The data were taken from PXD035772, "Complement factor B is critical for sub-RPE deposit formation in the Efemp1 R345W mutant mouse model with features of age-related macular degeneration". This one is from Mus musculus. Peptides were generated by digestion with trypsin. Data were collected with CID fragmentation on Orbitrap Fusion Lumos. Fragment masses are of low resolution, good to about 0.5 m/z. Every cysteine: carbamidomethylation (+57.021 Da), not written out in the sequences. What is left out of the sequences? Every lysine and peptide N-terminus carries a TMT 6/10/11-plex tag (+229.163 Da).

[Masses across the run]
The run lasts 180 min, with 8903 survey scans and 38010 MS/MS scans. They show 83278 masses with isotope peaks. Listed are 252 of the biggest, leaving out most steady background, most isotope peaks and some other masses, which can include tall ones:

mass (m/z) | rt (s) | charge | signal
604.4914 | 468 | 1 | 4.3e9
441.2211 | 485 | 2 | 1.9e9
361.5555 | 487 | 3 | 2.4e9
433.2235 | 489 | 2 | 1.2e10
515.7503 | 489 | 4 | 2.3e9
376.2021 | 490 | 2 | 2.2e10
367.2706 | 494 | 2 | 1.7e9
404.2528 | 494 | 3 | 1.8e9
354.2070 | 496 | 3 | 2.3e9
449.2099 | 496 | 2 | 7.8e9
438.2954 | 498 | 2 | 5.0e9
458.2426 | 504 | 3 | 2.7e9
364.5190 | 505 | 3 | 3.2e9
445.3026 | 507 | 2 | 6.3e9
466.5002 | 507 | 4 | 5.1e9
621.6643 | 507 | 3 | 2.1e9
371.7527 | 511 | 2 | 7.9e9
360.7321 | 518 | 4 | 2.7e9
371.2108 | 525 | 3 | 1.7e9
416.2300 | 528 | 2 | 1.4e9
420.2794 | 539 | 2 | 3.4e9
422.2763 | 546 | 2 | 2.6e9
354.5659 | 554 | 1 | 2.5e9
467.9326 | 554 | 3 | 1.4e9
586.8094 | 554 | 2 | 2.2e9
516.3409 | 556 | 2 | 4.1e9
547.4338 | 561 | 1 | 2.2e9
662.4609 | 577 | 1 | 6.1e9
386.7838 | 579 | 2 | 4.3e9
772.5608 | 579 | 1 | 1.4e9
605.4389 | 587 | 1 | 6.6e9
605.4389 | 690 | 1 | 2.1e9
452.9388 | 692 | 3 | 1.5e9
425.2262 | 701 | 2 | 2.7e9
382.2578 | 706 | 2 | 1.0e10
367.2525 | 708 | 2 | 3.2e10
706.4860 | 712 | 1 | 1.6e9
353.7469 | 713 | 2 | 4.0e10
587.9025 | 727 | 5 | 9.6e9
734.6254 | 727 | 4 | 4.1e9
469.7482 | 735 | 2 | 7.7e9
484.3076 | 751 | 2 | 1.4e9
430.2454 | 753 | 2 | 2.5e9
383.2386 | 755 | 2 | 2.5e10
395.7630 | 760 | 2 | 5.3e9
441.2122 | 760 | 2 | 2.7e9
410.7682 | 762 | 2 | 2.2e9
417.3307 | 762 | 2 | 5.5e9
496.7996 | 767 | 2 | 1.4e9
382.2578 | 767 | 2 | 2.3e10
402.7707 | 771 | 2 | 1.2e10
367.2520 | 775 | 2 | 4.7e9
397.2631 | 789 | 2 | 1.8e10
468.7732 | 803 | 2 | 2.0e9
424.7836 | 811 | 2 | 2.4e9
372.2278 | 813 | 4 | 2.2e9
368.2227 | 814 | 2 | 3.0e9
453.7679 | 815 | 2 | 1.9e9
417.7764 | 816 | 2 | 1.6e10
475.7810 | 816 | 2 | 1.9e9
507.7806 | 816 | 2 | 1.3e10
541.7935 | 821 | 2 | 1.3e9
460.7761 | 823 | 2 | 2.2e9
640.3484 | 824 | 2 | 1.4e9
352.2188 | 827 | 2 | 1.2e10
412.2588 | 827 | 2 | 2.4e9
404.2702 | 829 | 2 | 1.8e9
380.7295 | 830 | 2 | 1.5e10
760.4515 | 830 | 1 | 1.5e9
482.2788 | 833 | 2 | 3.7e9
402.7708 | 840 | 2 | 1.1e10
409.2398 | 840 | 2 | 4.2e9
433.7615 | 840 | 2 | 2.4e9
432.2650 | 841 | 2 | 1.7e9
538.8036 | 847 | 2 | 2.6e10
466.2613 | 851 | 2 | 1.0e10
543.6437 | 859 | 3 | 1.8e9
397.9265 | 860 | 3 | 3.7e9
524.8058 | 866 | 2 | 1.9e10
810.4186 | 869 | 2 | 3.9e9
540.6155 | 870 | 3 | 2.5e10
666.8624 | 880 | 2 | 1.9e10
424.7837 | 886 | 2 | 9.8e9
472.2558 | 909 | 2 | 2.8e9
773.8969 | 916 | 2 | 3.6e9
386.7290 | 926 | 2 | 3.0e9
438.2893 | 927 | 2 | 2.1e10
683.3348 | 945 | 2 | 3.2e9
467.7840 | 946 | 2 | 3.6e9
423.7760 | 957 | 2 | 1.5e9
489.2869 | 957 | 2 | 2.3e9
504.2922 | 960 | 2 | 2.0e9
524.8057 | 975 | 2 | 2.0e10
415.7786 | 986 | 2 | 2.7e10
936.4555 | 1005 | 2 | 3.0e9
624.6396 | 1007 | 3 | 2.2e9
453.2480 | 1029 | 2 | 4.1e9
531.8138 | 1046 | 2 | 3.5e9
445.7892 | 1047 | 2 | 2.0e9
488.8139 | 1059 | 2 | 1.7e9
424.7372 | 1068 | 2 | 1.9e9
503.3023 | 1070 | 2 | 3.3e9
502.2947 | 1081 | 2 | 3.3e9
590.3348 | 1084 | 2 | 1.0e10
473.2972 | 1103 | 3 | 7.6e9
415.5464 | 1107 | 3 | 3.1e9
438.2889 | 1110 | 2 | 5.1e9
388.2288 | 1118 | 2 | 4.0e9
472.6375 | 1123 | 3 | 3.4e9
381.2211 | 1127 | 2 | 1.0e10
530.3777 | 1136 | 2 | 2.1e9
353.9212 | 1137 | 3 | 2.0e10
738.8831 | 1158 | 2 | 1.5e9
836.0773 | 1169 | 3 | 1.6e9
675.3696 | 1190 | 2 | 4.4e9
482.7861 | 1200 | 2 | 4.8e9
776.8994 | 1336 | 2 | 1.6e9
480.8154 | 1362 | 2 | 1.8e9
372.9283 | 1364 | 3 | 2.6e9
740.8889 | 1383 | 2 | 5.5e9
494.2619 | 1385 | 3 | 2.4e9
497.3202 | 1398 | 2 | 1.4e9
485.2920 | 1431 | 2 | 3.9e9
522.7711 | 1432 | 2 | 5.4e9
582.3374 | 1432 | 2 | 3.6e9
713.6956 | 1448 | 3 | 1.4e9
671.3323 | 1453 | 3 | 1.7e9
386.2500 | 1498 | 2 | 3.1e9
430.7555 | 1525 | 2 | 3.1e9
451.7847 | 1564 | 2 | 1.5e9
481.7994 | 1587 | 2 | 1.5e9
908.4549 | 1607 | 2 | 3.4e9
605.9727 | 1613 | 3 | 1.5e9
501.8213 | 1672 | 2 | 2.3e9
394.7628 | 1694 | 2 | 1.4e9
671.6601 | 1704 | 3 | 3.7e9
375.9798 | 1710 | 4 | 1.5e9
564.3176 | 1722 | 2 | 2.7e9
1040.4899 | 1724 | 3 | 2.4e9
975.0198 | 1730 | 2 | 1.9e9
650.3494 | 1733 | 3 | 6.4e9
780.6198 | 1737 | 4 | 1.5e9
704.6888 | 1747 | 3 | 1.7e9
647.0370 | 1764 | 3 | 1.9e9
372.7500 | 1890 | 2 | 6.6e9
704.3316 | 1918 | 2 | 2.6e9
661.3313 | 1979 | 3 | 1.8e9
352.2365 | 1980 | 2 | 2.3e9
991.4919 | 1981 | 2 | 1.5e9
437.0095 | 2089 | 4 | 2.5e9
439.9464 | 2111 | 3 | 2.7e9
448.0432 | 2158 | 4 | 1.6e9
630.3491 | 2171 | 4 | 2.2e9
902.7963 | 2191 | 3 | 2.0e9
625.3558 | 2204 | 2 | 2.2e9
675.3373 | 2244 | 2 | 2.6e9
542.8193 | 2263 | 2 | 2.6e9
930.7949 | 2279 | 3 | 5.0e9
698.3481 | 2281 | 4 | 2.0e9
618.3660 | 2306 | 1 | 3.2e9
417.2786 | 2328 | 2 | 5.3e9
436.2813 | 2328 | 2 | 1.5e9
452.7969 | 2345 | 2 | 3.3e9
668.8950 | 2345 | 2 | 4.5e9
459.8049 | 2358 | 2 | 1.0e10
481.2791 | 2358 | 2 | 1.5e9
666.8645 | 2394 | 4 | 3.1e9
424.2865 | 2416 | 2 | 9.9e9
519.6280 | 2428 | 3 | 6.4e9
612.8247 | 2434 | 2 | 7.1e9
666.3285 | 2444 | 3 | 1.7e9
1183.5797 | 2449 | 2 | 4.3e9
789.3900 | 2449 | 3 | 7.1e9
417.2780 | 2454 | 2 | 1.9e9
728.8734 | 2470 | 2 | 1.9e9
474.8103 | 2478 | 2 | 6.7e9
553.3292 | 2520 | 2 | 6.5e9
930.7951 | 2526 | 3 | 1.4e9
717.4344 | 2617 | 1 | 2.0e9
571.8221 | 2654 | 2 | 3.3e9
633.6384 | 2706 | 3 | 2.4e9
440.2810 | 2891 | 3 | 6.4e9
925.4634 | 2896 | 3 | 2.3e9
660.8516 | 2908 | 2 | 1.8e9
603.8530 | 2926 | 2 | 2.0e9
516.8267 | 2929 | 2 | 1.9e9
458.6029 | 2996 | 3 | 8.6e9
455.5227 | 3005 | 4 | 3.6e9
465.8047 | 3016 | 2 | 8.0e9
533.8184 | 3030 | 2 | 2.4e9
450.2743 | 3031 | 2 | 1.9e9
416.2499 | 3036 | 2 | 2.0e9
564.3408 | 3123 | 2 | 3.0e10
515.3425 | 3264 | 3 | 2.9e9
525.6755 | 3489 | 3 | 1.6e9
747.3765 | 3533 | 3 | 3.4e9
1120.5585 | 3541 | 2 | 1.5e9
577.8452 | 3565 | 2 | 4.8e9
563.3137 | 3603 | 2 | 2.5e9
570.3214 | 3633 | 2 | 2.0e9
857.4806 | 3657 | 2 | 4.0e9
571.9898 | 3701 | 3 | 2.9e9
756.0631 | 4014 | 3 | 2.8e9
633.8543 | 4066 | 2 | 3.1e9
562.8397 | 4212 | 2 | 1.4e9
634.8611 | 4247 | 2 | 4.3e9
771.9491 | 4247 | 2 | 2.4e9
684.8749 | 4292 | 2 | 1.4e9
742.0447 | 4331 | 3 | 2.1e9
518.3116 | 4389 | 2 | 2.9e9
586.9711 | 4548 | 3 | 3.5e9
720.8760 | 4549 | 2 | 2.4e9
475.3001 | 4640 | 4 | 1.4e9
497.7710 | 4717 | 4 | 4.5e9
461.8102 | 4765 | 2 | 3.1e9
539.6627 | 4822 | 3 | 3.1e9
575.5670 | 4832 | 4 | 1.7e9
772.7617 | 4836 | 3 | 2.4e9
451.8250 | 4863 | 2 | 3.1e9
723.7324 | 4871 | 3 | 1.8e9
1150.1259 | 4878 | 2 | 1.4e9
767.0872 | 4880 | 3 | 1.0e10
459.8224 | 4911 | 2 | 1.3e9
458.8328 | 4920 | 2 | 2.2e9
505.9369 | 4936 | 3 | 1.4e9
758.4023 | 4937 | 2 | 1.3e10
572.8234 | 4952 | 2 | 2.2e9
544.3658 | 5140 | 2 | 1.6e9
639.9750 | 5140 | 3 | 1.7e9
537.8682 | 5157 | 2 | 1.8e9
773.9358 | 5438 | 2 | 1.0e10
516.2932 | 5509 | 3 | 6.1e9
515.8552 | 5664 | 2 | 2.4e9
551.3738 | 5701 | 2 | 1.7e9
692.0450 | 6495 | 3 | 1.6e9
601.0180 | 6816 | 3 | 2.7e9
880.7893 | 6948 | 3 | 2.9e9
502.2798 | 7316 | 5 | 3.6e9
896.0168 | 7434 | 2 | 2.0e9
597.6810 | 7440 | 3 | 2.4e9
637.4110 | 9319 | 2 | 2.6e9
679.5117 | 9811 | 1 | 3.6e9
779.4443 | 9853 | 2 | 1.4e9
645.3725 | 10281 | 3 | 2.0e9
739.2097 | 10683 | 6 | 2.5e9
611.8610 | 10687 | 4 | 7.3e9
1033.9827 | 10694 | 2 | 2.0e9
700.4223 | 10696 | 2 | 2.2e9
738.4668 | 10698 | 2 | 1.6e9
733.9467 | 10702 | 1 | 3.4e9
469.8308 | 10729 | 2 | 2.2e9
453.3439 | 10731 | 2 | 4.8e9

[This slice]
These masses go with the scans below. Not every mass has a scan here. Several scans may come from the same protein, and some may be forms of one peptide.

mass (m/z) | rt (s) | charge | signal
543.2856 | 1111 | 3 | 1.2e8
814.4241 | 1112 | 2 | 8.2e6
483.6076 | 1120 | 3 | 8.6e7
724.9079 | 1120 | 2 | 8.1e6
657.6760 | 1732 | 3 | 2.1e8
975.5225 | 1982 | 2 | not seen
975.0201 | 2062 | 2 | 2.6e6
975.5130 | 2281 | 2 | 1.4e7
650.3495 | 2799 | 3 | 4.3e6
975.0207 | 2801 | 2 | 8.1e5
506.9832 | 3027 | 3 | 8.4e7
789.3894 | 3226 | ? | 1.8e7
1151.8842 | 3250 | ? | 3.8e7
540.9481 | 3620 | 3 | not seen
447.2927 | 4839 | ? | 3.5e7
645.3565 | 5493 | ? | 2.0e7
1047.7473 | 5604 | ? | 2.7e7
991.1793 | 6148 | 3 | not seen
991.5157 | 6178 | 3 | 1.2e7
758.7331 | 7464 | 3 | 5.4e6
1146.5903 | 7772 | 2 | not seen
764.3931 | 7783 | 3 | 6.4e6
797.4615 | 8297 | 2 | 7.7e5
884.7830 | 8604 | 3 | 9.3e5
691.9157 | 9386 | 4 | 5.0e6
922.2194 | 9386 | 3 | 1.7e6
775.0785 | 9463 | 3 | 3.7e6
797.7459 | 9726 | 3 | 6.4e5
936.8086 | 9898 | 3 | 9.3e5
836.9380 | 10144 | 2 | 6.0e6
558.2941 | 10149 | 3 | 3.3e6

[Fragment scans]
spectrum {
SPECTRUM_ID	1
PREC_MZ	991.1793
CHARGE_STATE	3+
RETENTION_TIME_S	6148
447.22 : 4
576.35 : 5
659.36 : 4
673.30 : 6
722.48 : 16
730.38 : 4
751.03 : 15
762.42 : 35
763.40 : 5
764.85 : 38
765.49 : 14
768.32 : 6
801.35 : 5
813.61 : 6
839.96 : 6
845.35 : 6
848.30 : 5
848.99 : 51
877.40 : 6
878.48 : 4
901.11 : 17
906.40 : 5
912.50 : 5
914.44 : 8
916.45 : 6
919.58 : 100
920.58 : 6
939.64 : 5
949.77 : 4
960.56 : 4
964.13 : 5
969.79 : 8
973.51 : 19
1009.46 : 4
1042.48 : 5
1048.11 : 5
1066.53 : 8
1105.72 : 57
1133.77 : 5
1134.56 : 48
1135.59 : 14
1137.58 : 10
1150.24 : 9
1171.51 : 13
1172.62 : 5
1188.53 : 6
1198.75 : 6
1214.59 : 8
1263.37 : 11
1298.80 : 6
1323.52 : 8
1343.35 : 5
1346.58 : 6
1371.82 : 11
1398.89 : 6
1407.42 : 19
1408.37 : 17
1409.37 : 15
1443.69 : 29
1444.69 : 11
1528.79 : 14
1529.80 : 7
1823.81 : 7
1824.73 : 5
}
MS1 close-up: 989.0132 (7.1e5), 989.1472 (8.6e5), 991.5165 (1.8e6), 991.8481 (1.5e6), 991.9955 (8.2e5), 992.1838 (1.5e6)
What each peak is: y2 447.22 | y3 576.35 | y5 762.42 | y6 877.40 | y9 1134.56 | y11 1346.58 | y12 1443.69 | y12^2+ 722.48 | y13^2+ 901.11 | y18^2+ 1150.24 | y19^2+ 1214.59 | y21^2+ 1343.35 | b4 673.30 | b5 730.38 | b6 801.35 | b7 914.44 | b8 1042.48 | b9 1171.51 | b10 1528.79 | b10^2+ 764.85 | b11^2+ 813.61 | b13^2+ 919.58 | b16^2+ 1048.11 | b17^2+ 1105.72 | b19^2+ 1198.75 | b20^2+ 1263.37 | b21^2+ 1298.80 | y7-NH3 973.51 | y5 iso1 763.40 | y9 iso1 1135.59 | b9 iso1 1172.62 | y12 iso1 1444.69 | b10 iso1 1529.80
Likeliest peptide: GPCEGAIQEKPPDGSLDGEEAK (99%)
Source protein: Chloride intracellular channel protein 6 (Clic6, Q8BHB9)

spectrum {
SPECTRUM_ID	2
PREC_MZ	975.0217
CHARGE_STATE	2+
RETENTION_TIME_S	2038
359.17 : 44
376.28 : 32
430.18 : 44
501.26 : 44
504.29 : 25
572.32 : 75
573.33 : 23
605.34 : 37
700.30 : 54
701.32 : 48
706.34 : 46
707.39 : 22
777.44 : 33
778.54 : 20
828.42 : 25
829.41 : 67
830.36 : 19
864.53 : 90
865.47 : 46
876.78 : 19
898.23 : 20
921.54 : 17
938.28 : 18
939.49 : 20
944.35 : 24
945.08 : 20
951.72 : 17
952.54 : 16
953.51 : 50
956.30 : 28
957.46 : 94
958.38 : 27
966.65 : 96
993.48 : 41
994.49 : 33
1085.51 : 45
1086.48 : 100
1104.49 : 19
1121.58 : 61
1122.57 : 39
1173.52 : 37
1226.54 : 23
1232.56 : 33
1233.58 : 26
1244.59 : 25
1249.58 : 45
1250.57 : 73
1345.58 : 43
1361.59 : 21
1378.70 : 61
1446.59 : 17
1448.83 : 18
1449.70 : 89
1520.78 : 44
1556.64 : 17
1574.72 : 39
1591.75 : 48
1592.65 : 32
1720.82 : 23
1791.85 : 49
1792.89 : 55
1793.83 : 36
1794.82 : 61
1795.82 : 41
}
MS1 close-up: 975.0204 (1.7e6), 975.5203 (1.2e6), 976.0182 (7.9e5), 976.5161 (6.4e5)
What each peak is: y1 376.28 | y2 504.29 | y3 605.34 | y4 706.34 | y5 777.44 | y6 864.53 | y7 993.48 | y8 1121.58 | y9 1249.58 | y11 1448.83 | b1 359.17 | b2 430.18 | b3 501.26 | b4 572.32 | b5 700.30 | b6 828.42 | b8 1085.51 | y8-NH3 1104.49 | b7-NH3 939.49 | b10-NH3 1226.54 | b13-NH3 1556.64 | b4 iso1 573.33 | y4 iso1 707.39 | y5 iso1 778.54 | y6 iso1 865.47 | y7 iso1 994.49 | y8 iso1 1122.57
Likeliest peptide: EAAAQQQESATTQK (99%)
Source protein: Rhodopsin (Rho, P15409)

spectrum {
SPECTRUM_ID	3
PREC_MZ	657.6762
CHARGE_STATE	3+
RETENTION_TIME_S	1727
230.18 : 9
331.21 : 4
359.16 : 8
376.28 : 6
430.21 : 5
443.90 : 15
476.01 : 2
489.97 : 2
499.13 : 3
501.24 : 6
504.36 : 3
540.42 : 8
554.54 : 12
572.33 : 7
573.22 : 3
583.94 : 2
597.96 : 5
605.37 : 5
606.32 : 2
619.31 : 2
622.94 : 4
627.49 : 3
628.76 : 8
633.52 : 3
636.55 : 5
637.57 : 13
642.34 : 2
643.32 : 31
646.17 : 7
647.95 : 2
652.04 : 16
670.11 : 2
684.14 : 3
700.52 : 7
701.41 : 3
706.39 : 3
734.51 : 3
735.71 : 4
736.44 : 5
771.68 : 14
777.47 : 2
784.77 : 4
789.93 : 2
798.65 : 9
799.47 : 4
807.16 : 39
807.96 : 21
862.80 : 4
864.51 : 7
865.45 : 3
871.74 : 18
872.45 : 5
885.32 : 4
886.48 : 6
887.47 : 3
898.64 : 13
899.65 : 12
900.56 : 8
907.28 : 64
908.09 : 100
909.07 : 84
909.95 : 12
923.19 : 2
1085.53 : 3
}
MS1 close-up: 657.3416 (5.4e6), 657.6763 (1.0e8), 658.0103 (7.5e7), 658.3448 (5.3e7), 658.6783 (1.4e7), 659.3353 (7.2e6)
What each peak is: none
Likeliest peptide: no reliable match

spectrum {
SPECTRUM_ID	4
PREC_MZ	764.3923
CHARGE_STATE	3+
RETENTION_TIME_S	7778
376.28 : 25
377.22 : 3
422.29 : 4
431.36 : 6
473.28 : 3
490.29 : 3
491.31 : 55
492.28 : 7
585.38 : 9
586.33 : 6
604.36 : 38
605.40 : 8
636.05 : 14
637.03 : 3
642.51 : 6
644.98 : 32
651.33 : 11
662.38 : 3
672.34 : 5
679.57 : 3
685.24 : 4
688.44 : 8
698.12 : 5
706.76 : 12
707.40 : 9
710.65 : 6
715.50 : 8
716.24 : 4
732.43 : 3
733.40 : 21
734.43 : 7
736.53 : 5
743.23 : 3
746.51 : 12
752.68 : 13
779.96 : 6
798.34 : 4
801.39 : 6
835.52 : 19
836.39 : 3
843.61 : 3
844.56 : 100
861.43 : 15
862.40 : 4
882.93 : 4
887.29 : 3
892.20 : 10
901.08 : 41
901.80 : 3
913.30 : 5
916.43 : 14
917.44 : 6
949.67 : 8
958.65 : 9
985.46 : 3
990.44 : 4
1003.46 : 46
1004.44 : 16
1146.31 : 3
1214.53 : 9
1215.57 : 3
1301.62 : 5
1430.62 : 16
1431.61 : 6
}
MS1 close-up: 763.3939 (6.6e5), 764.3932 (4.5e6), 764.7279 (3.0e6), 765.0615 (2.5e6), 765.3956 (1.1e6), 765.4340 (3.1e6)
What each peak is: y1 376.28 | y2 491.31 | y3 604.36 | y4 733.40 | y5 861.43 | y5^2+ 431.36 | y6 990.44 | y9^2+ 644.98 | y10^2+ 688.44 | b3 585.38 | b4 672.34 | b5 801.39 | b6 916.43 | b7 1003.46 | b9 1214.53 | b10 1301.62 | b10^2+ 651.33 | b11 1430.62 | b12^2+ 779.96 | b13^2+ 844.56 | b14^2+ 901.08 | b15^2+ 958.65 | y2-H2O 473.28 | b7-H2O 985.46 | b11-H2O^2+ 706.76 | b13-H2O^2+ 835.52 | b15-H2O^2+ 949.67 | y1 iso1 377.22 | y2 iso1 492.28 | y3 iso1 605.40 | y4 iso1 734.43 | y5 iso1 862.40 | b6 iso1 917.44 | b7 iso1 1004.44 | b9 iso1 1215.57 | b11 iso1 1431.61
Likeliest peptide: LELSEDSPNSEQELDK (99%)
Source protein: Sickle tail protein (Skt, A2AQ25)

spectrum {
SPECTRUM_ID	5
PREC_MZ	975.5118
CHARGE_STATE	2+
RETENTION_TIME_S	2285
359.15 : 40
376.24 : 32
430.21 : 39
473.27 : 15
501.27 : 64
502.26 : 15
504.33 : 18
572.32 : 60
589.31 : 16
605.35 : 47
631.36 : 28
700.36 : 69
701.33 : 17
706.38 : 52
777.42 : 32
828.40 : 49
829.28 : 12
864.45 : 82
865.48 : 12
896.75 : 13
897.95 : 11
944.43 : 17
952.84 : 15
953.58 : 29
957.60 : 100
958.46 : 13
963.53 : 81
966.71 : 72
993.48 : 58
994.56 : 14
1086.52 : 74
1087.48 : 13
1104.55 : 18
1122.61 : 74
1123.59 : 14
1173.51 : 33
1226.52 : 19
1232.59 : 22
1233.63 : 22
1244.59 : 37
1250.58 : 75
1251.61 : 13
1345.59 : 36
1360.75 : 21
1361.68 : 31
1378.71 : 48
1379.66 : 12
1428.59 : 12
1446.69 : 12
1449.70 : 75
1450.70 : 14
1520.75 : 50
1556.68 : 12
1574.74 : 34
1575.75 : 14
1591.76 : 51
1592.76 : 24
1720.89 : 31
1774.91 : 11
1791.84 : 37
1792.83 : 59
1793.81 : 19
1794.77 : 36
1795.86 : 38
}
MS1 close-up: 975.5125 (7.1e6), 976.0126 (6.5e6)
Compared with scan 2, the neutral mass is about 0.98 Da heavier. Shared peaks include scan 2's b6, y1, y2, y3, y4, y5, y6 and y7.
What each peak is: y1 376.24 | y2 504.33 | y3 605.35 | y4 706.38 | y5 777.42 | y6 864.45 | y7 993.48 | y8 1122.61 | y9 1250.58 | y10 1378.71 | y11 1449.70 | y12 1520.75 | y13 1591.76 | b1 359.15 | b2 430.21 | b3 501.27 | b4 572.32 | b5 700.36 | b6 828.40 | b7 957.60 | b8 1086.52 | b9 1173.51 | b10 1244.59 | b11 1345.59 | b12 1446.69 | b13 1574.74 | y8-H2O 1104.55 | y9-H2O 1232.59 | y10-H2O 1360.75 | b10-H2O 1226.52 | b12-H2O 1428.59 | b13-H2O 1556.68 | a3 473.27 | prec-H2O^2+ 966.71 | b3 iso1 502.26 | b5 iso1 701.33 | b6 iso1 829.28 | y6 iso1 865.48 | b7 iso1 958.46 | y7 iso1 994.56 | b8 iso1 1087.48 | y8 iso1 1123.59 | y9 iso1 1251.61 | y10 iso1 1379.66 | y11 iso1 1450.70 | b13 iso1 1575.75 | y13 iso1 1592.76
Likeliest peptide: EAAAQQQ(deam)ESATTQK (95%)
Source protein: Rhodopsin (Rho, P15409)

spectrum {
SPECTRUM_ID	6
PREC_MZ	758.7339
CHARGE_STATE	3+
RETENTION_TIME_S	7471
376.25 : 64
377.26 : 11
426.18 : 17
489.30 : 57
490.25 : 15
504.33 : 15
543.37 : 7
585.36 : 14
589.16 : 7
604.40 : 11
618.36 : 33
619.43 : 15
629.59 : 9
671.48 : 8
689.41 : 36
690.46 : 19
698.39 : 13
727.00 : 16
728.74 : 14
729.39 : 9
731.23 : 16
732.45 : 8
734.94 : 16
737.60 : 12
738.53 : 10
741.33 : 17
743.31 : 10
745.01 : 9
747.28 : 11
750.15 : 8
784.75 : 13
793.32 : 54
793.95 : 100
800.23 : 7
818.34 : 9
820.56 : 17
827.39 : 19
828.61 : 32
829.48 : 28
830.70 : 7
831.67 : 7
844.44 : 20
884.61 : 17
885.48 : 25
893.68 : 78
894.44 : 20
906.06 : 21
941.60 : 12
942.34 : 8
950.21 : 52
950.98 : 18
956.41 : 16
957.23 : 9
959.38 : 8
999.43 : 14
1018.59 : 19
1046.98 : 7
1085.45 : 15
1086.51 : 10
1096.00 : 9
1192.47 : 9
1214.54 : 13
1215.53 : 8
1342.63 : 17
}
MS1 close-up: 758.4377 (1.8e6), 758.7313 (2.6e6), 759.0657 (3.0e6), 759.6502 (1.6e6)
What each peak is: y1 376.25 | y2 489.30 | y3 618.36 | y4 689.41 | y5 818.34 | b3 585.36 | b4 698.39 | b5 827.39 | b6 956.41 | b7 1085.45 | b7^2+ 543.37 | b8 1214.54 | b9 1342.63 | b10^2+ 728.74 | b11^2+ 793.32 | b12^2+ 828.61 | b13^2+ 893.68 | b14^2+ 950.21 | b13-H2O^2+ 884.61 | y1 iso1 377.26 | y2 iso1 490.25 | y3 iso1 619.43 | y4 iso1 690.46 | b6 iso1 957.23 | b7 iso1 1086.51 | b8 iso1 1215.53
Likeliest peptide: NLQLEEEEQNEAELK (99%)
Source protein: NEDD8 ultimate buster 1 (Nub1, P54729)

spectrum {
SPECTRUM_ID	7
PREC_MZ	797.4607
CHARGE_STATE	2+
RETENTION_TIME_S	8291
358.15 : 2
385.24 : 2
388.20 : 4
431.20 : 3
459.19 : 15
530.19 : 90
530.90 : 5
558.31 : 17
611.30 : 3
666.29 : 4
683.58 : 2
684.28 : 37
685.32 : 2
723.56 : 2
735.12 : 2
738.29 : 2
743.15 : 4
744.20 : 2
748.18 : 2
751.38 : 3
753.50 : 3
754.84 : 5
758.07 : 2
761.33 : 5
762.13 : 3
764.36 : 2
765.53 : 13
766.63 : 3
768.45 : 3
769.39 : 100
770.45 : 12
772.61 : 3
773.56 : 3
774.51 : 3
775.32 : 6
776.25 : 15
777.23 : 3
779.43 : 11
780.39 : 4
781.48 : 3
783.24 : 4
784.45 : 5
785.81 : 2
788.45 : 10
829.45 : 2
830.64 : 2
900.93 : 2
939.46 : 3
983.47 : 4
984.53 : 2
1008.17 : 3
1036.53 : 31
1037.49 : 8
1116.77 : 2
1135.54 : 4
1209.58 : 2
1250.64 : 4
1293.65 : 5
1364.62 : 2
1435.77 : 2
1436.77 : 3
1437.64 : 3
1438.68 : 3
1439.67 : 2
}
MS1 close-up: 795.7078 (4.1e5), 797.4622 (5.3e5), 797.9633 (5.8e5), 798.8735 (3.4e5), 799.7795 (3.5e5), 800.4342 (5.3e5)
What each peak is: y3 385.24 | y5 611.30 | y7 769.39 | y9 939.46 | y10 1036.53 | y11 1135.54 | y13 1293.65 | b2 388.20 | b3 459.19 | b4 558.31 | b9 983.47 | b11 1209.58 | y7-H2O 751.38 | a3 431.20 | a6 684.28 | prec-H2O^2+ 788.45 | y7 iso1 770.45 | b9 iso1 984.53 | y10 iso1 1037.49
Likeliest peptide: ASAVPGLGTPELPR (99%)
Source protein: Beta-secretase 2 (Bace2, Q9JL18)

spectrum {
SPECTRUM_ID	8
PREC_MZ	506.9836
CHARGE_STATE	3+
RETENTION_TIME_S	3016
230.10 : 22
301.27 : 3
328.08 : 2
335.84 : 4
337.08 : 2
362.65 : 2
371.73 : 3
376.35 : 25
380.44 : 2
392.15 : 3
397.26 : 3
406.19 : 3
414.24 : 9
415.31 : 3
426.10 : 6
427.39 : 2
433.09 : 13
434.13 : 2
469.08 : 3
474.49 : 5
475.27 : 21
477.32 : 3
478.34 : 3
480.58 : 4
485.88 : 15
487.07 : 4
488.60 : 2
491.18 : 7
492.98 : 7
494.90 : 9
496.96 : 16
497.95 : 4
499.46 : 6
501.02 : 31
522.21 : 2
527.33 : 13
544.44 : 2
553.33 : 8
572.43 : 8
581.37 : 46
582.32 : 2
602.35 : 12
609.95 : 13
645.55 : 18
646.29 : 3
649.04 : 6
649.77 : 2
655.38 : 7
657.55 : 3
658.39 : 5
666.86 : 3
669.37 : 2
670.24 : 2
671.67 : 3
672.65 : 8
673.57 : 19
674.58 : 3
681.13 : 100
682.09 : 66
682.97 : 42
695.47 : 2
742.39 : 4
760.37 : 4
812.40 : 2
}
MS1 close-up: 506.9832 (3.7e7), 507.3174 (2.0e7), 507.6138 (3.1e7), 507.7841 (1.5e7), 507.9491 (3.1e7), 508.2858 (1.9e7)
What each peak is: y1 376.35 | y6^2+ 433.09 | y7^2+ 496.96 | y9^2+ 609.95 | b2 414.24 | b3 527.33 | b4 655.38 | b5 742.39 | y3-NH3 602.35 | prec-H2O^3+ 501.02
Likeliest peptide: ALLQSSASRK (99%)
Source protein: Proliferation-associated protein 2G4 (Pa2g4, P50580)

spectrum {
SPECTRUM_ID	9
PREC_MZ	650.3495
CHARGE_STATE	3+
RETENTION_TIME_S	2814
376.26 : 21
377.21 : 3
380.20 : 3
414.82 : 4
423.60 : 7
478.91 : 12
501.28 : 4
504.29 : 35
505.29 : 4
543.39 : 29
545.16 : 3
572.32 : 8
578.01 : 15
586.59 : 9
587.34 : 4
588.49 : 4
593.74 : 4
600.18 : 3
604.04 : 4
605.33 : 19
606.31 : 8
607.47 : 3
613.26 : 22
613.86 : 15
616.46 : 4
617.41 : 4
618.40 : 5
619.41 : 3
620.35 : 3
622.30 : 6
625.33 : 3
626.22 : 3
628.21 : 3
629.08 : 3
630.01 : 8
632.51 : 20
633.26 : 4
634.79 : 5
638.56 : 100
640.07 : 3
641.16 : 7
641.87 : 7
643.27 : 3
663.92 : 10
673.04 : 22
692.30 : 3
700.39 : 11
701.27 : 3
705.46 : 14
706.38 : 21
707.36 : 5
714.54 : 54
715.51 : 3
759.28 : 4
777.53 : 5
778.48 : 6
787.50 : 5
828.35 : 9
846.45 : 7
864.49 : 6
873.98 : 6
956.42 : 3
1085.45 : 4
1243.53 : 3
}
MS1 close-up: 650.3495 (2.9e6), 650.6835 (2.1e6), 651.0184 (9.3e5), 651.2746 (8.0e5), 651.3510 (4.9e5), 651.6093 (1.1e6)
Same neutral mass as scan 2, in a different charge state, but 13 min later. Shared peaks include scan 2's b6, b8, y1, y2, y3, y4, y5 and y6.
What each peak is: y1 376.26 | y2 504.29 | y3 605.33 | y4 706.38 | y5 777.53 | y6 864.49 | y9^2+ 625.33 | b3 501.28 | b4 572.32 | b5 700.39 | b6 828.35 | b7 956.42 | b7^2+ 478.91 | b8 1085.45 | b8^2+ 543.39 | b9^2+ 586.59 | b10 1243.53 | b10^2+ 622.30 | b11^2+ 673.04 | y6-H2O 846.45 | b9-H2O^2+ 578.01 | b10-H2O^2+ 613.26 | b11-H2O^2+ 663.92 | b12-H2O^2+ 714.54 | y1 iso1 377.21 | y2 iso1 505.29 | y3 iso1 606.31 | b5 iso1 701.27 | y4 iso1 707.36
Likeliest peptide: EAAAQQQESATTQK (99%)
Source protein: Rhodopsin (Rho, P15409)

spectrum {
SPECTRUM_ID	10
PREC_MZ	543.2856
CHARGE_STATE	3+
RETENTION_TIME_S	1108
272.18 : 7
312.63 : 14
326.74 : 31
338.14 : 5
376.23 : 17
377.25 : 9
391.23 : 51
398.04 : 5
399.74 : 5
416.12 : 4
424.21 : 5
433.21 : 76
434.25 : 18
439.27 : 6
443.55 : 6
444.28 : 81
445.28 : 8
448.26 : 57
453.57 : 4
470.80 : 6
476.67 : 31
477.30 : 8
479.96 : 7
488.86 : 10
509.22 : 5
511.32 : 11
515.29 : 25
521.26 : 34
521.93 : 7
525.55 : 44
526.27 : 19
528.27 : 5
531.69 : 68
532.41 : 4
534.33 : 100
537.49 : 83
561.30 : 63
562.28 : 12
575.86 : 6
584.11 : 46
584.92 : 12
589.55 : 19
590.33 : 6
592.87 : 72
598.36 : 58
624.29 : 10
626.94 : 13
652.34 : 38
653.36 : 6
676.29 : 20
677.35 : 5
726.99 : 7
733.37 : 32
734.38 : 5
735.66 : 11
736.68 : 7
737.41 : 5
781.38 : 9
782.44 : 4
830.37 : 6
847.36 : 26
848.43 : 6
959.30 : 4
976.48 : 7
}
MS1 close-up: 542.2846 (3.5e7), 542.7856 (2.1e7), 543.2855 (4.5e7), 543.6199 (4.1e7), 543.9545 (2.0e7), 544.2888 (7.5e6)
What each peak is: y1 376.23 | y2 433.21 | y3 561.30 | y4 676.29 | y5 733.37 | y6 847.36 | y6^2+ 424.21 | y7 976.48 | y7^2+ 488.86 | y9^2+ 592.87 | b2 444.28 | b3 515.29 | b4 652.34 | b4^2+ 326.74 | b5 781.38 | b5^2+ 391.23 | b6^2+ 448.26 | b7^2+ 476.67 | b8^2+ 534.33 | b9^2+ 598.36 | b10^2+ 626.94 | y6-NH3 830.37 | a4 624.29 | prec-H2O^3+ 537.49 | y2 iso1 434.25 | b2 iso1 445.28 | y3 iso1 562.28 | b4 iso1 653.36 | y4 iso1 677.35 | y5 iso1 734.38 | b5 iso1 782.44 | y6 iso1 848.43
Likeliest peptide: VDAHENGDQGK (99%)
Source protein: Chloride intracellular channel protein 6 (Clic6, Q8BHB9)

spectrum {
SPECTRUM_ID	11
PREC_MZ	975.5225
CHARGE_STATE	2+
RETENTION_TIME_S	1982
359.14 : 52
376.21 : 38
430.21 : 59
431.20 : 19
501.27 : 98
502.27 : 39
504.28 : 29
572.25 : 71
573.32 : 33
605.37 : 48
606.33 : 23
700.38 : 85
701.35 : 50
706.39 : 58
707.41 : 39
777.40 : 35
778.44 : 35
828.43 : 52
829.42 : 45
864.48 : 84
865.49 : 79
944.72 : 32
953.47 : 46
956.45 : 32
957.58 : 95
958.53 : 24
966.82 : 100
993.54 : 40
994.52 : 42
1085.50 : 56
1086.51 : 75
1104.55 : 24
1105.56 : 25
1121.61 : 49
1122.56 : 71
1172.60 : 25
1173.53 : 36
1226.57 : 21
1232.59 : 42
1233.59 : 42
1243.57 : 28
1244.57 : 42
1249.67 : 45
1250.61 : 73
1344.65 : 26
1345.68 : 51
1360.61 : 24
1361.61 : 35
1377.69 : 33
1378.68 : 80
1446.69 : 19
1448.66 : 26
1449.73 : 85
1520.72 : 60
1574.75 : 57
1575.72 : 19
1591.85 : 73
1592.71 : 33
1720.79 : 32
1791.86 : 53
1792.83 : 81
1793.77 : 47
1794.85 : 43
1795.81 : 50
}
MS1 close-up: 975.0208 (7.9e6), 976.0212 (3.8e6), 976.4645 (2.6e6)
What each peak is: y1 376.21 | y2 504.28 | y3 605.37 | y4 706.39 | y5 777.40 | y6 864.48 | y7 993.54 | y8 1121.61 | y9 1249.67 | y10 1377.69 | y11 1448.66 | b1 359.14 | b2 430.21 | b3 501.27 | b4 572.25 | b5 700.38 | b6 828.43 | b7 956.45 | b8 1085.50 | b9 1172.60 | b10 1243.57 | b11 1344.65 | y8-NH3 1104.55 | y10-NH3 1360.61 | b10-NH3 1226.57 | b2 iso1 431.20 | b3 iso1 502.27 | b4 iso1 573.32 | y3 iso1 606.33 | b5 iso1 701.35
Likeliest peptide: EAAAQQQESATTQK isolated at M+1 (99%)
Source protein: Rhodopsin (Rho, P15409)

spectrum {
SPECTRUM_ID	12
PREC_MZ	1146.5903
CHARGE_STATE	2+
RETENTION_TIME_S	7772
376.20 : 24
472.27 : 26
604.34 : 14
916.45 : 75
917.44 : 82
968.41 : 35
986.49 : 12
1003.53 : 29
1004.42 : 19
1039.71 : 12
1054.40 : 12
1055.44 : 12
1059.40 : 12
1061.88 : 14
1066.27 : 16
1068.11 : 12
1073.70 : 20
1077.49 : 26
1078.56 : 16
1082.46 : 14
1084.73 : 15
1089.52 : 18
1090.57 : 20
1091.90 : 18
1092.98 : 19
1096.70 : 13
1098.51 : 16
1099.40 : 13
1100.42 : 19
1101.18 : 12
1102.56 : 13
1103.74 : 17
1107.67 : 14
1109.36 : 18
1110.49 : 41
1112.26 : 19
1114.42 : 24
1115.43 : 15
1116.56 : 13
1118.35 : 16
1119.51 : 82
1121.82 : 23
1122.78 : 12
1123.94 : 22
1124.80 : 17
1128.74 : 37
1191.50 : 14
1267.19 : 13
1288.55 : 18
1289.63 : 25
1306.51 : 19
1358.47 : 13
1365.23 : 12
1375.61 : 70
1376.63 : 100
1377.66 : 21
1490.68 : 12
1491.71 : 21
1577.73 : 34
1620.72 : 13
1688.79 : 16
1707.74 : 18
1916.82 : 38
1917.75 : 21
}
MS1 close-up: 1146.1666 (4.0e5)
What each peak is: y1 376.20 | y3 604.34 | y7 1077.49 | y8 1191.50 | y9 1288.55 | y10 1375.61 | y11 1490.68 | b2 472.27 | b6 916.45 | b7 1003.53 | b8 1100.42 | b7-NH3 986.49 | b8-H2O 1082.46 | b7 iso1 1004.42 | y7 iso1 1078.56
Likeliest peptide: LELSEDSPNSEQELDK isolated at M+1 (50%); else LELSEDSPN(deam)SEQELDK (40%); else LELSEDSPNSEQ(deam)ELDK (10%)
Deamidation and a 13C precursor both add about 1 Da.
Source protein: Sickle tail protein (Skt, A2AQ25)

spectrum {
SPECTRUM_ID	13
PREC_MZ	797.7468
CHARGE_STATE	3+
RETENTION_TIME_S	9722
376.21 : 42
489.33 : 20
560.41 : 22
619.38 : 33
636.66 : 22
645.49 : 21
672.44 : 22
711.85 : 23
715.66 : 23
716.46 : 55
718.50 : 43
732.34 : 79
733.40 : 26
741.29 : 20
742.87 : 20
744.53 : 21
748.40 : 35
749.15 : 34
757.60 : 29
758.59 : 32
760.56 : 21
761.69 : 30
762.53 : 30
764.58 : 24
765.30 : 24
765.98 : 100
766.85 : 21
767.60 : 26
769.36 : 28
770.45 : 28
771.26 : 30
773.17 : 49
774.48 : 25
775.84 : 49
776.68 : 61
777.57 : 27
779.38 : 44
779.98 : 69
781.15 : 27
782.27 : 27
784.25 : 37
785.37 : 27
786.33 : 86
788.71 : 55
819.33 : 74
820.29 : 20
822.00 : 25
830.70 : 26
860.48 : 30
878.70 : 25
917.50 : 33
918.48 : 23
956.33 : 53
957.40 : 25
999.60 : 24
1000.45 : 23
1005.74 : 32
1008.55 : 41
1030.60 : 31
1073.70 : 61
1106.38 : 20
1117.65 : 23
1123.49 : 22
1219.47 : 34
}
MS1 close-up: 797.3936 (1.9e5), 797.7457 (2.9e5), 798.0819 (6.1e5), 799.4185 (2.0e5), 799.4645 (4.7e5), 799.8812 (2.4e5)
What each peak is: y7 732.34 | y8 819.33 | y9 956.33 | y10^2+ 560.41 | b3 619.38 | b5 860.48 | b6 917.50 | b7 1030.60 | b10^2+ 718.50 | b17^2+ 1073.70 | y12-H2O^2+ 672.44 | b12^2+ or y15^2+ 830.70 | y7 iso1 733.40 | y8 iso1 820.29 | b6 iso1 918.48 | y9 iso1 957.40
Likeliest peptide: LYLLQGIQNYHSGNGEEAR (99%)
Source protein: NEDD8 ultimate buster 1 (Nub1, P54729)

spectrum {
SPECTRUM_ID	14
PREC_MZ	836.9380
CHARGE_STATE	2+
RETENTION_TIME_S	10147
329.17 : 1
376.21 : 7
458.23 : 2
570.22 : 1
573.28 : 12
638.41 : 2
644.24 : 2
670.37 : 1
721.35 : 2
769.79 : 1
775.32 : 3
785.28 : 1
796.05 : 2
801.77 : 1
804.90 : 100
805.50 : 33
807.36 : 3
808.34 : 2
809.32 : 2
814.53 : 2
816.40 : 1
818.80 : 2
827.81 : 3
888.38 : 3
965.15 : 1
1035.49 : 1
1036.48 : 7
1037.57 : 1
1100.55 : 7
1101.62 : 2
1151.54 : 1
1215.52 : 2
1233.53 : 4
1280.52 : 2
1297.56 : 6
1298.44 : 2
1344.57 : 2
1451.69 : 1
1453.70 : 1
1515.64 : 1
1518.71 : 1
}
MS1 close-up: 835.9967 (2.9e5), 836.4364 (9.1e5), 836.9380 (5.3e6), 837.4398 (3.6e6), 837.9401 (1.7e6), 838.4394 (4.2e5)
What each peak is: y1 376.21 | y7 1100.55 | y9 1344.57 | b3 573.28 | b5 775.32 | b6 888.38 | b7 1035.49 | b9 1297.56 | prec-H2O^2+ 827.81 | y7 iso1 1101.62 | b9 iso1 1298.44
Likeliest peptide: VEDAMLM(ox)FDK (99%)
Source protein: RNA-binding protein Musashi homolog 2 (Msi2, Q920Q6)

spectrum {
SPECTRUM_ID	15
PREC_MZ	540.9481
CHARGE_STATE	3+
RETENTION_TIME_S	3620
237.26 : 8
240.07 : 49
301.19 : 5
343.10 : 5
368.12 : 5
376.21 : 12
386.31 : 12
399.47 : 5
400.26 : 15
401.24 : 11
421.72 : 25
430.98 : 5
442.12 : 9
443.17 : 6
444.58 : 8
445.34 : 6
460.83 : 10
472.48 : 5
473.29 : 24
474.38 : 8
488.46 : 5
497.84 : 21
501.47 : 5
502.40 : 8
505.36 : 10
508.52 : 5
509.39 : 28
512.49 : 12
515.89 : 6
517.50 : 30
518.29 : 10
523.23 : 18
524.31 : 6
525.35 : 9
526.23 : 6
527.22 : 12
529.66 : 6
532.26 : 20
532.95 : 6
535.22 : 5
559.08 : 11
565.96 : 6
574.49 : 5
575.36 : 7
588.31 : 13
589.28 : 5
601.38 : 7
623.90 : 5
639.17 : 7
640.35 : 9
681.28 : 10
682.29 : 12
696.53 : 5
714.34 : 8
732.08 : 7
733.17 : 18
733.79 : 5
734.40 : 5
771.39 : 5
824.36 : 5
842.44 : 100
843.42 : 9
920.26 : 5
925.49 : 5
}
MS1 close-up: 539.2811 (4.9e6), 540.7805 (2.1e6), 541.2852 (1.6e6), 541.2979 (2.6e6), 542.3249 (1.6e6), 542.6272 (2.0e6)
What each peak is: y1 376.21 | y2 473.29 | y3 588.31 | b1 301.19 | b7 920.26 | b7^2+ 460.83 | b8^2+ 517.50 | y2 iso1 474.38 | y3 iso1 589.28
Likeliest peptide: ACEESGGLDPK (90%)
Source protein: Sodium channel protein type 7 subunit alpha (Scn7a, B1AYL1)

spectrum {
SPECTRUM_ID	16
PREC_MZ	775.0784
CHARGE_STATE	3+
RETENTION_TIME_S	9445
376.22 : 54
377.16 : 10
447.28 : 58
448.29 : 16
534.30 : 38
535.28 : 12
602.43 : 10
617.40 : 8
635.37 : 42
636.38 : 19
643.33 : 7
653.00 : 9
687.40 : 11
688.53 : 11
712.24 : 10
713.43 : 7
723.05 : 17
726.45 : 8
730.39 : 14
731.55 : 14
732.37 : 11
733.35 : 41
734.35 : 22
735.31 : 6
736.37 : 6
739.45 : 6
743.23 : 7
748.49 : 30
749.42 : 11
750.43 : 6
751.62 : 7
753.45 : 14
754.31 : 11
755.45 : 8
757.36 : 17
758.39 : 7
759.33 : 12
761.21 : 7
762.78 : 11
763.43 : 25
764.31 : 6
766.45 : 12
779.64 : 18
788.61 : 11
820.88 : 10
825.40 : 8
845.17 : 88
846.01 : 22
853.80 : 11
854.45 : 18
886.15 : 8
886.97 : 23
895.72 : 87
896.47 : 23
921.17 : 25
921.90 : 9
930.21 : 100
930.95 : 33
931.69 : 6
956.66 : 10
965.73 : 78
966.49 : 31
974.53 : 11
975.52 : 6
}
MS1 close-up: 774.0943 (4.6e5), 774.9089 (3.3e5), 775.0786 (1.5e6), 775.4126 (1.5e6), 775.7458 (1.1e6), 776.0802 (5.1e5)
What each peak is: y1 376.22 | y2 447.28 | y3 534.30 | y4 635.37 | y5 748.49 | b4 733.35 | b11^2+ 653.00 | b12^2+ 688.53 | b14^2+ 788.61 | b15^2+ 845.17 | b16^2+ 895.72 | y5-H2O 730.39 | b17-H2O^2+ 930.21 | b18-H2O^2+ 965.73 | b10^2+ or y4-H2O 617.40 | b7 or b18^2+ 974.53 | y1 iso1 377.16 | y2 iso1 448.29 | y3 iso1 535.28 | y4 iso1 636.38 | b4 iso1 734.35 | y5 iso1 749.42
Likeliest peptide: CLTEPGSGSDAASLLTSAK (90%)
Source protein: Isobutyryl-CoA dehydrogenase, mitochondrial (Acad8, Q9D7B6)

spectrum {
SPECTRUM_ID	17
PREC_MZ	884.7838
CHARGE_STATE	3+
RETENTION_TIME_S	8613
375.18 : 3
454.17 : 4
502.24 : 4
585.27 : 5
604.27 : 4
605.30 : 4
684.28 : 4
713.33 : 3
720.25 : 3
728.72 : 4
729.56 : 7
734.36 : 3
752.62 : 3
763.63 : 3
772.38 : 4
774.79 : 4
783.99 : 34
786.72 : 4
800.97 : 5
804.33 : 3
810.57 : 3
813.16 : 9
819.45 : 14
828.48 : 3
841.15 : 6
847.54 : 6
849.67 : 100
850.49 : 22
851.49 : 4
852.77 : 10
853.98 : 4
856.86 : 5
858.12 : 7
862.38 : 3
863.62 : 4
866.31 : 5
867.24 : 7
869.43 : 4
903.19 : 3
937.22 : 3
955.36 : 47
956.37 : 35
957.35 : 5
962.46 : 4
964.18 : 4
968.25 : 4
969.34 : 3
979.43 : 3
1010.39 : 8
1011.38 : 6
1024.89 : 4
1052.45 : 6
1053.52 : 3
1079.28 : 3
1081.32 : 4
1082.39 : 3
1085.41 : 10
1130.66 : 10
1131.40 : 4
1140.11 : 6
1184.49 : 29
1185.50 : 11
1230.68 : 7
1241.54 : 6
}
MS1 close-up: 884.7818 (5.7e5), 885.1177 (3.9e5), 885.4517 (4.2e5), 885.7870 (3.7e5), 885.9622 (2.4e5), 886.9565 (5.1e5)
What each peak is: y3 375.18 | y6 604.27 | y9 1010.39 | y15^2+ 800.97 | y16^2+ 849.67 | y18^2+ 962.46 | b7 955.36 | b8 1052.45 | b13^2+ 772.38 | b14-H2O^2+ 813.16 | b20-H2O^2+ 1130.66 | b7 iso1 956.37 | y9 iso1 1011.38
Likeliest peptide: EPDTGPEPPPPLSVYQN(deam)GTATVR (80%); else EPDTGPEPPPPLSVYQ(deam)NGTATVR (5%)
Same sequence; the site is what is uncertain.
Source protein: Caskin-1 (Caskin1, Q6P9K8)

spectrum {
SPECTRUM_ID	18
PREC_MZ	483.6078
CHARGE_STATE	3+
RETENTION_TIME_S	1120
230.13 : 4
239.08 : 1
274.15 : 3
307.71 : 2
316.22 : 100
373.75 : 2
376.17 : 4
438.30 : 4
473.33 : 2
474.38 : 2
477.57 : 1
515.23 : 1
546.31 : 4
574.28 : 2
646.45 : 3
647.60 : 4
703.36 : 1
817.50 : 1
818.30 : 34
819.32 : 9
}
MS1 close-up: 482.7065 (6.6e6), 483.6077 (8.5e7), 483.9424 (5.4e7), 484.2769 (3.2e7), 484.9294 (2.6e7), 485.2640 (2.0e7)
What each peak is: y1 376.17 | y3^2+ 316.22 | y4^2+ 373.75 | y5^2+ 438.30 | b3 574.28 | b4 703.36 | b5 818.30 | b5 iso1 819.32
Likeliest peptide: QSEEDVRK (99%)
Source protein: NEDD8 ultimate buster 1 (Nub1, P54729)

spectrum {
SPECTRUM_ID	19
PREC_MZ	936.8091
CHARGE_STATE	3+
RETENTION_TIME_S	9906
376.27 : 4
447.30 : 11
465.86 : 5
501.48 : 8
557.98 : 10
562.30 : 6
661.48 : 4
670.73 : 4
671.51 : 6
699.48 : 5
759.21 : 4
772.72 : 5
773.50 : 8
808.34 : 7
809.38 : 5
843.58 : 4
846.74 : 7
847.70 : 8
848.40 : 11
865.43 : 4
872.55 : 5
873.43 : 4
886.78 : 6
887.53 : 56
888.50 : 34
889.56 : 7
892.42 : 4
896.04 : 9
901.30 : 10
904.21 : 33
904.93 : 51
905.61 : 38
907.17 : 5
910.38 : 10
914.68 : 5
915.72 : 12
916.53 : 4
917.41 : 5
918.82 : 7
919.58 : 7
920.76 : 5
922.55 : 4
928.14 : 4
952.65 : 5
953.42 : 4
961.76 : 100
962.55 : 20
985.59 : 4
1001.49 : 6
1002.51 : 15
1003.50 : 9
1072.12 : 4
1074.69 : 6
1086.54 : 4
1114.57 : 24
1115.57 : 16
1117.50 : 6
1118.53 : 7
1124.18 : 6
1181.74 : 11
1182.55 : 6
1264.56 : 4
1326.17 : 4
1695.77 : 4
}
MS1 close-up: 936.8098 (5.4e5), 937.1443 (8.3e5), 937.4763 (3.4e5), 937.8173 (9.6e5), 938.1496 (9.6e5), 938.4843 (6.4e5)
What each peak is: y1 376.27 | y2 447.30 | y3 562.30 | y4 661.48 | y6 887.53 | y7 1002.51 | y8 1117.50 | y9 1264.56 | y13^2+ 848.40 | y14^2+ 904.93 | b6^2+ 465.86 | b7 1001.49 | b8 1114.57 | b8^2+ 557.98 | b11^2+ 699.48 | b14^2+ 904.21 | b15^2+ 961.76 | b17^2+ 1074.69 | b18^2+ 1124.18 | b19^2+ 1181.74 | y6 iso1 888.50 | y7 iso1 1003.50 | b8 iso1 1115.57
Likeliest peptide: RENTAEALPEGFFDDPEVDAK (99%)
Source protein: Zinc finger protein 830 (Znf830, Q8R1N0)

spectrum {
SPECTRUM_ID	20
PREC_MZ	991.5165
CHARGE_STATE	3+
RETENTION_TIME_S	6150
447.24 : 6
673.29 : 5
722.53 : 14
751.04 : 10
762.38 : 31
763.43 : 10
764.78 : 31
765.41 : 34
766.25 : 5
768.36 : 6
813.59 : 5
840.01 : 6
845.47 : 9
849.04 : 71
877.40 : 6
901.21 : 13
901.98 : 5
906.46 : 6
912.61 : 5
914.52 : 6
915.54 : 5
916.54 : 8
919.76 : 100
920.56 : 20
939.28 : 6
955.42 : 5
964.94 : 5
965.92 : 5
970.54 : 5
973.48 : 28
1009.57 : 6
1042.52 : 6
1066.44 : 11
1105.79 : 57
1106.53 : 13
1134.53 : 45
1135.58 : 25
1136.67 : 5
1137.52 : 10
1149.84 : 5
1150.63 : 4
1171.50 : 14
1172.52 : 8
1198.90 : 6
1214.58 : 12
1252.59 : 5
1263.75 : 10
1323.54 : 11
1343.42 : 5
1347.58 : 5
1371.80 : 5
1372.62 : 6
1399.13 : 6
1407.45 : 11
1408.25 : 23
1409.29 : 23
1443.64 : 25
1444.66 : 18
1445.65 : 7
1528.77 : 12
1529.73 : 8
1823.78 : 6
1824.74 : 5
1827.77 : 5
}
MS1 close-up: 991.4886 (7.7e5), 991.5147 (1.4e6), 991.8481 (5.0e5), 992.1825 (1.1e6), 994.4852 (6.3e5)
What each peak is: y2 447.24 | y5 762.38 | y6 877.40 | y9 1134.53 | y12 1443.64 | y12^2+ 722.53 | y13^2+ 901.21 | y14^2+ 965.92 | y19^2+ 1214.58 | y21^2+ 1343.42 | b4 673.29 | b7 914.52 | b8 1042.52 | b9 1171.50 | b10 1528.77 | b10^2+ 765.41 | b11^2+ 813.59 | b13^2+ 919.76 | b17^2+ 1105.79 | y7-NH3 973.48 | y5 iso1 763.43 | y9 iso1 1135.58 | b9 iso1 1172.52 | y12 iso1 1444.66 | b10 iso1 1529.73
Likeliest peptide: GPCEGAIQEKPPDGSLDGEEAK isolated at M+1 (99%)
Source protein: Chloride intracellular channel protein 6 (Clic6, Q8BHB9)

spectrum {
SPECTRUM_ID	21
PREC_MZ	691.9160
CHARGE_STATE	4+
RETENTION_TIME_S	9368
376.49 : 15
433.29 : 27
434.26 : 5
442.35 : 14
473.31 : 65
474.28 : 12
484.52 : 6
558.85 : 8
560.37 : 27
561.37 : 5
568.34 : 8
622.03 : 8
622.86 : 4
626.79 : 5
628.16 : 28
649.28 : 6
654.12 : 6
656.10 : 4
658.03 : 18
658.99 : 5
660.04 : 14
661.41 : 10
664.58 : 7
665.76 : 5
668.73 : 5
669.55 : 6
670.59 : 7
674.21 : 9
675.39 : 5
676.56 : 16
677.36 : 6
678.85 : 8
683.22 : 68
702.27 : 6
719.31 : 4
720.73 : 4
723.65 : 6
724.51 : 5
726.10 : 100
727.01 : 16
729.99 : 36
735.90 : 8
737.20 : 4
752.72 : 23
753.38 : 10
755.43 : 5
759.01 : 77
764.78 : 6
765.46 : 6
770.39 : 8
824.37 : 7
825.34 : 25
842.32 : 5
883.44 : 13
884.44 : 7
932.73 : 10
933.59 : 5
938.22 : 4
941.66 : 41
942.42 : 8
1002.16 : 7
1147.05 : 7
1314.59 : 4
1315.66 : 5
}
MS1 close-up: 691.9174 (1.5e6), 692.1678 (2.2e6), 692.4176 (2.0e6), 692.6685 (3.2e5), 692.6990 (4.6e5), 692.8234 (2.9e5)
What each peak is: y2 473.31 | y3 560.37 | y4 661.41 | y8^2+ 558.85 | y10 1314.59 | y10^2+ 658.03 | y13^2+ 941.66 | y13^3+ 628.16 | b5 669.55 | b6 770.39 | b7 883.44 | b7^2+ 442.35 | b10^2+ 726.10 | b12^2+ 825.34 | b14^2+ 938.22 | b15^2+ 1002.16 | y13-H2O^2+ 932.73 | y2 iso1 474.28 | y3 iso1 561.37 | b7 iso1 884.44
Likeliest peptide: ATPGLTLPLKPTPEQTTSPK (99%)
Source protein: Uncharacterized protein C6orf132 homolog (Q91Z58)

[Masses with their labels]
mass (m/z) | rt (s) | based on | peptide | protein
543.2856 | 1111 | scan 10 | VDAHENGDQGK | Clic6
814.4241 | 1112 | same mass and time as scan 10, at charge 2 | VDAHENGDQGK | Clic6
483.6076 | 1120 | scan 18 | QSEEDVRK | Nub1
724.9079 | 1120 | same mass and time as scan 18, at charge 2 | QSEEDVRK | Nub1
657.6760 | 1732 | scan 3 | unassigned | -
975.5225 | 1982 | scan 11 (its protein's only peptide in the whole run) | EAAAQQQESATTQK isolated at M+1 | Rho (rests on one peptide)
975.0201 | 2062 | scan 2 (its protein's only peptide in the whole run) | EAAAQQQESATTQK | Rho (rests on one peptide)
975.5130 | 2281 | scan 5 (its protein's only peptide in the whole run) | EAAAQQQ(deam)ESATTQK | Rho (rests on one peptide)
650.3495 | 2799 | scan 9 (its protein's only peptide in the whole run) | EAAAQQQESATTQK | Rho (rests on one peptide)
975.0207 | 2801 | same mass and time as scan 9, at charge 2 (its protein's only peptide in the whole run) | EAAAQQQESATTQK | Rho (rests on one peptide)
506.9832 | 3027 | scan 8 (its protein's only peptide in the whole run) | ALLQSSASRK | Pa2g4 (rests on one peptide)
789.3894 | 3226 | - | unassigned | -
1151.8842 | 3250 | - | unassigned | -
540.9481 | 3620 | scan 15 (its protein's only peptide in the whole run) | ACEESGGLDPK | Scn7a (rests on one peptide)
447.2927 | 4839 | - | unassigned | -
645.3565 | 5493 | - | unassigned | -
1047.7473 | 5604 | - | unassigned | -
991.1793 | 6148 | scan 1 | GPCEGAIQEKPPDGSLDGEEAK | Clic6
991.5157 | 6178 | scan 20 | GPCEGAIQEKPPDGSLDGEEAK isolated at M+1 | Clic6
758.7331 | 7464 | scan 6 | NLQLEEEEQNEAELK | Nub1
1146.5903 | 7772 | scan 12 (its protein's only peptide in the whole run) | LELSEDSPNSEQELDK isolated at M+1 (uncertain) | Skt (rests on one peptide)
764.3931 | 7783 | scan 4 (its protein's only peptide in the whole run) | LELSEDSPNSEQELDK | Skt (rests on one peptide)
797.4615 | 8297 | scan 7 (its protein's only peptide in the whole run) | ASAVPGLGTPELPR | Bace2 (rests on one peptide)
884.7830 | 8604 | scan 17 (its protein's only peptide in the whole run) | EPDTGPEPPPPLSVYQN(deam)GTATVR (site uncertain) | Caskin1 (rests on one peptide)
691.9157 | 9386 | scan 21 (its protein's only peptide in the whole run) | ATPGLTLPLKPTPEQTTSPK | Uncharacterized protein C6orf132 homolog (Q91Z58) (rests on one peptide)
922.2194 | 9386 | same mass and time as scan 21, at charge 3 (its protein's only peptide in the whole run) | ATPGLTLPLKPTPEQTTSPK | Uncharacterized protein C6orf132 homolog (Q91Z58) (rests on one peptide)
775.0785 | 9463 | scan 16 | CLTEPGSGSDAASLLTSAK | Acad8
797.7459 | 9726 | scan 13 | LYLLQGIQNYHSGNGEEAR | Nub1
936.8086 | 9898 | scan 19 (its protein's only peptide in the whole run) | RENTAEALPEGFFDDPEVDAK | Znf830 (rests on one peptide)
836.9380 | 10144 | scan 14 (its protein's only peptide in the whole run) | VEDAMLM(ox)FDK | Msi2 (rests on one peptide)
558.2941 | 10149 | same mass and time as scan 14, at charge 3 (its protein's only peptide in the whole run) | VEDAMLM(ox)FDK | Msi2 (rests on one peptide)

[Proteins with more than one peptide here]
- Scans 1, 10 and 20: 2 peptides of Chloride intracellular channel protein 6 (Clic6, Q8BHB9). These scans cover residues 262-272 and 290-311 of its 596 residues.
- Scans 6, 13 and 18: 3 peptides of NEDD8 ultimate buster 1 (Nub1, P54729). These scans cover residues 161-183 and 341-359 of its 614 residues.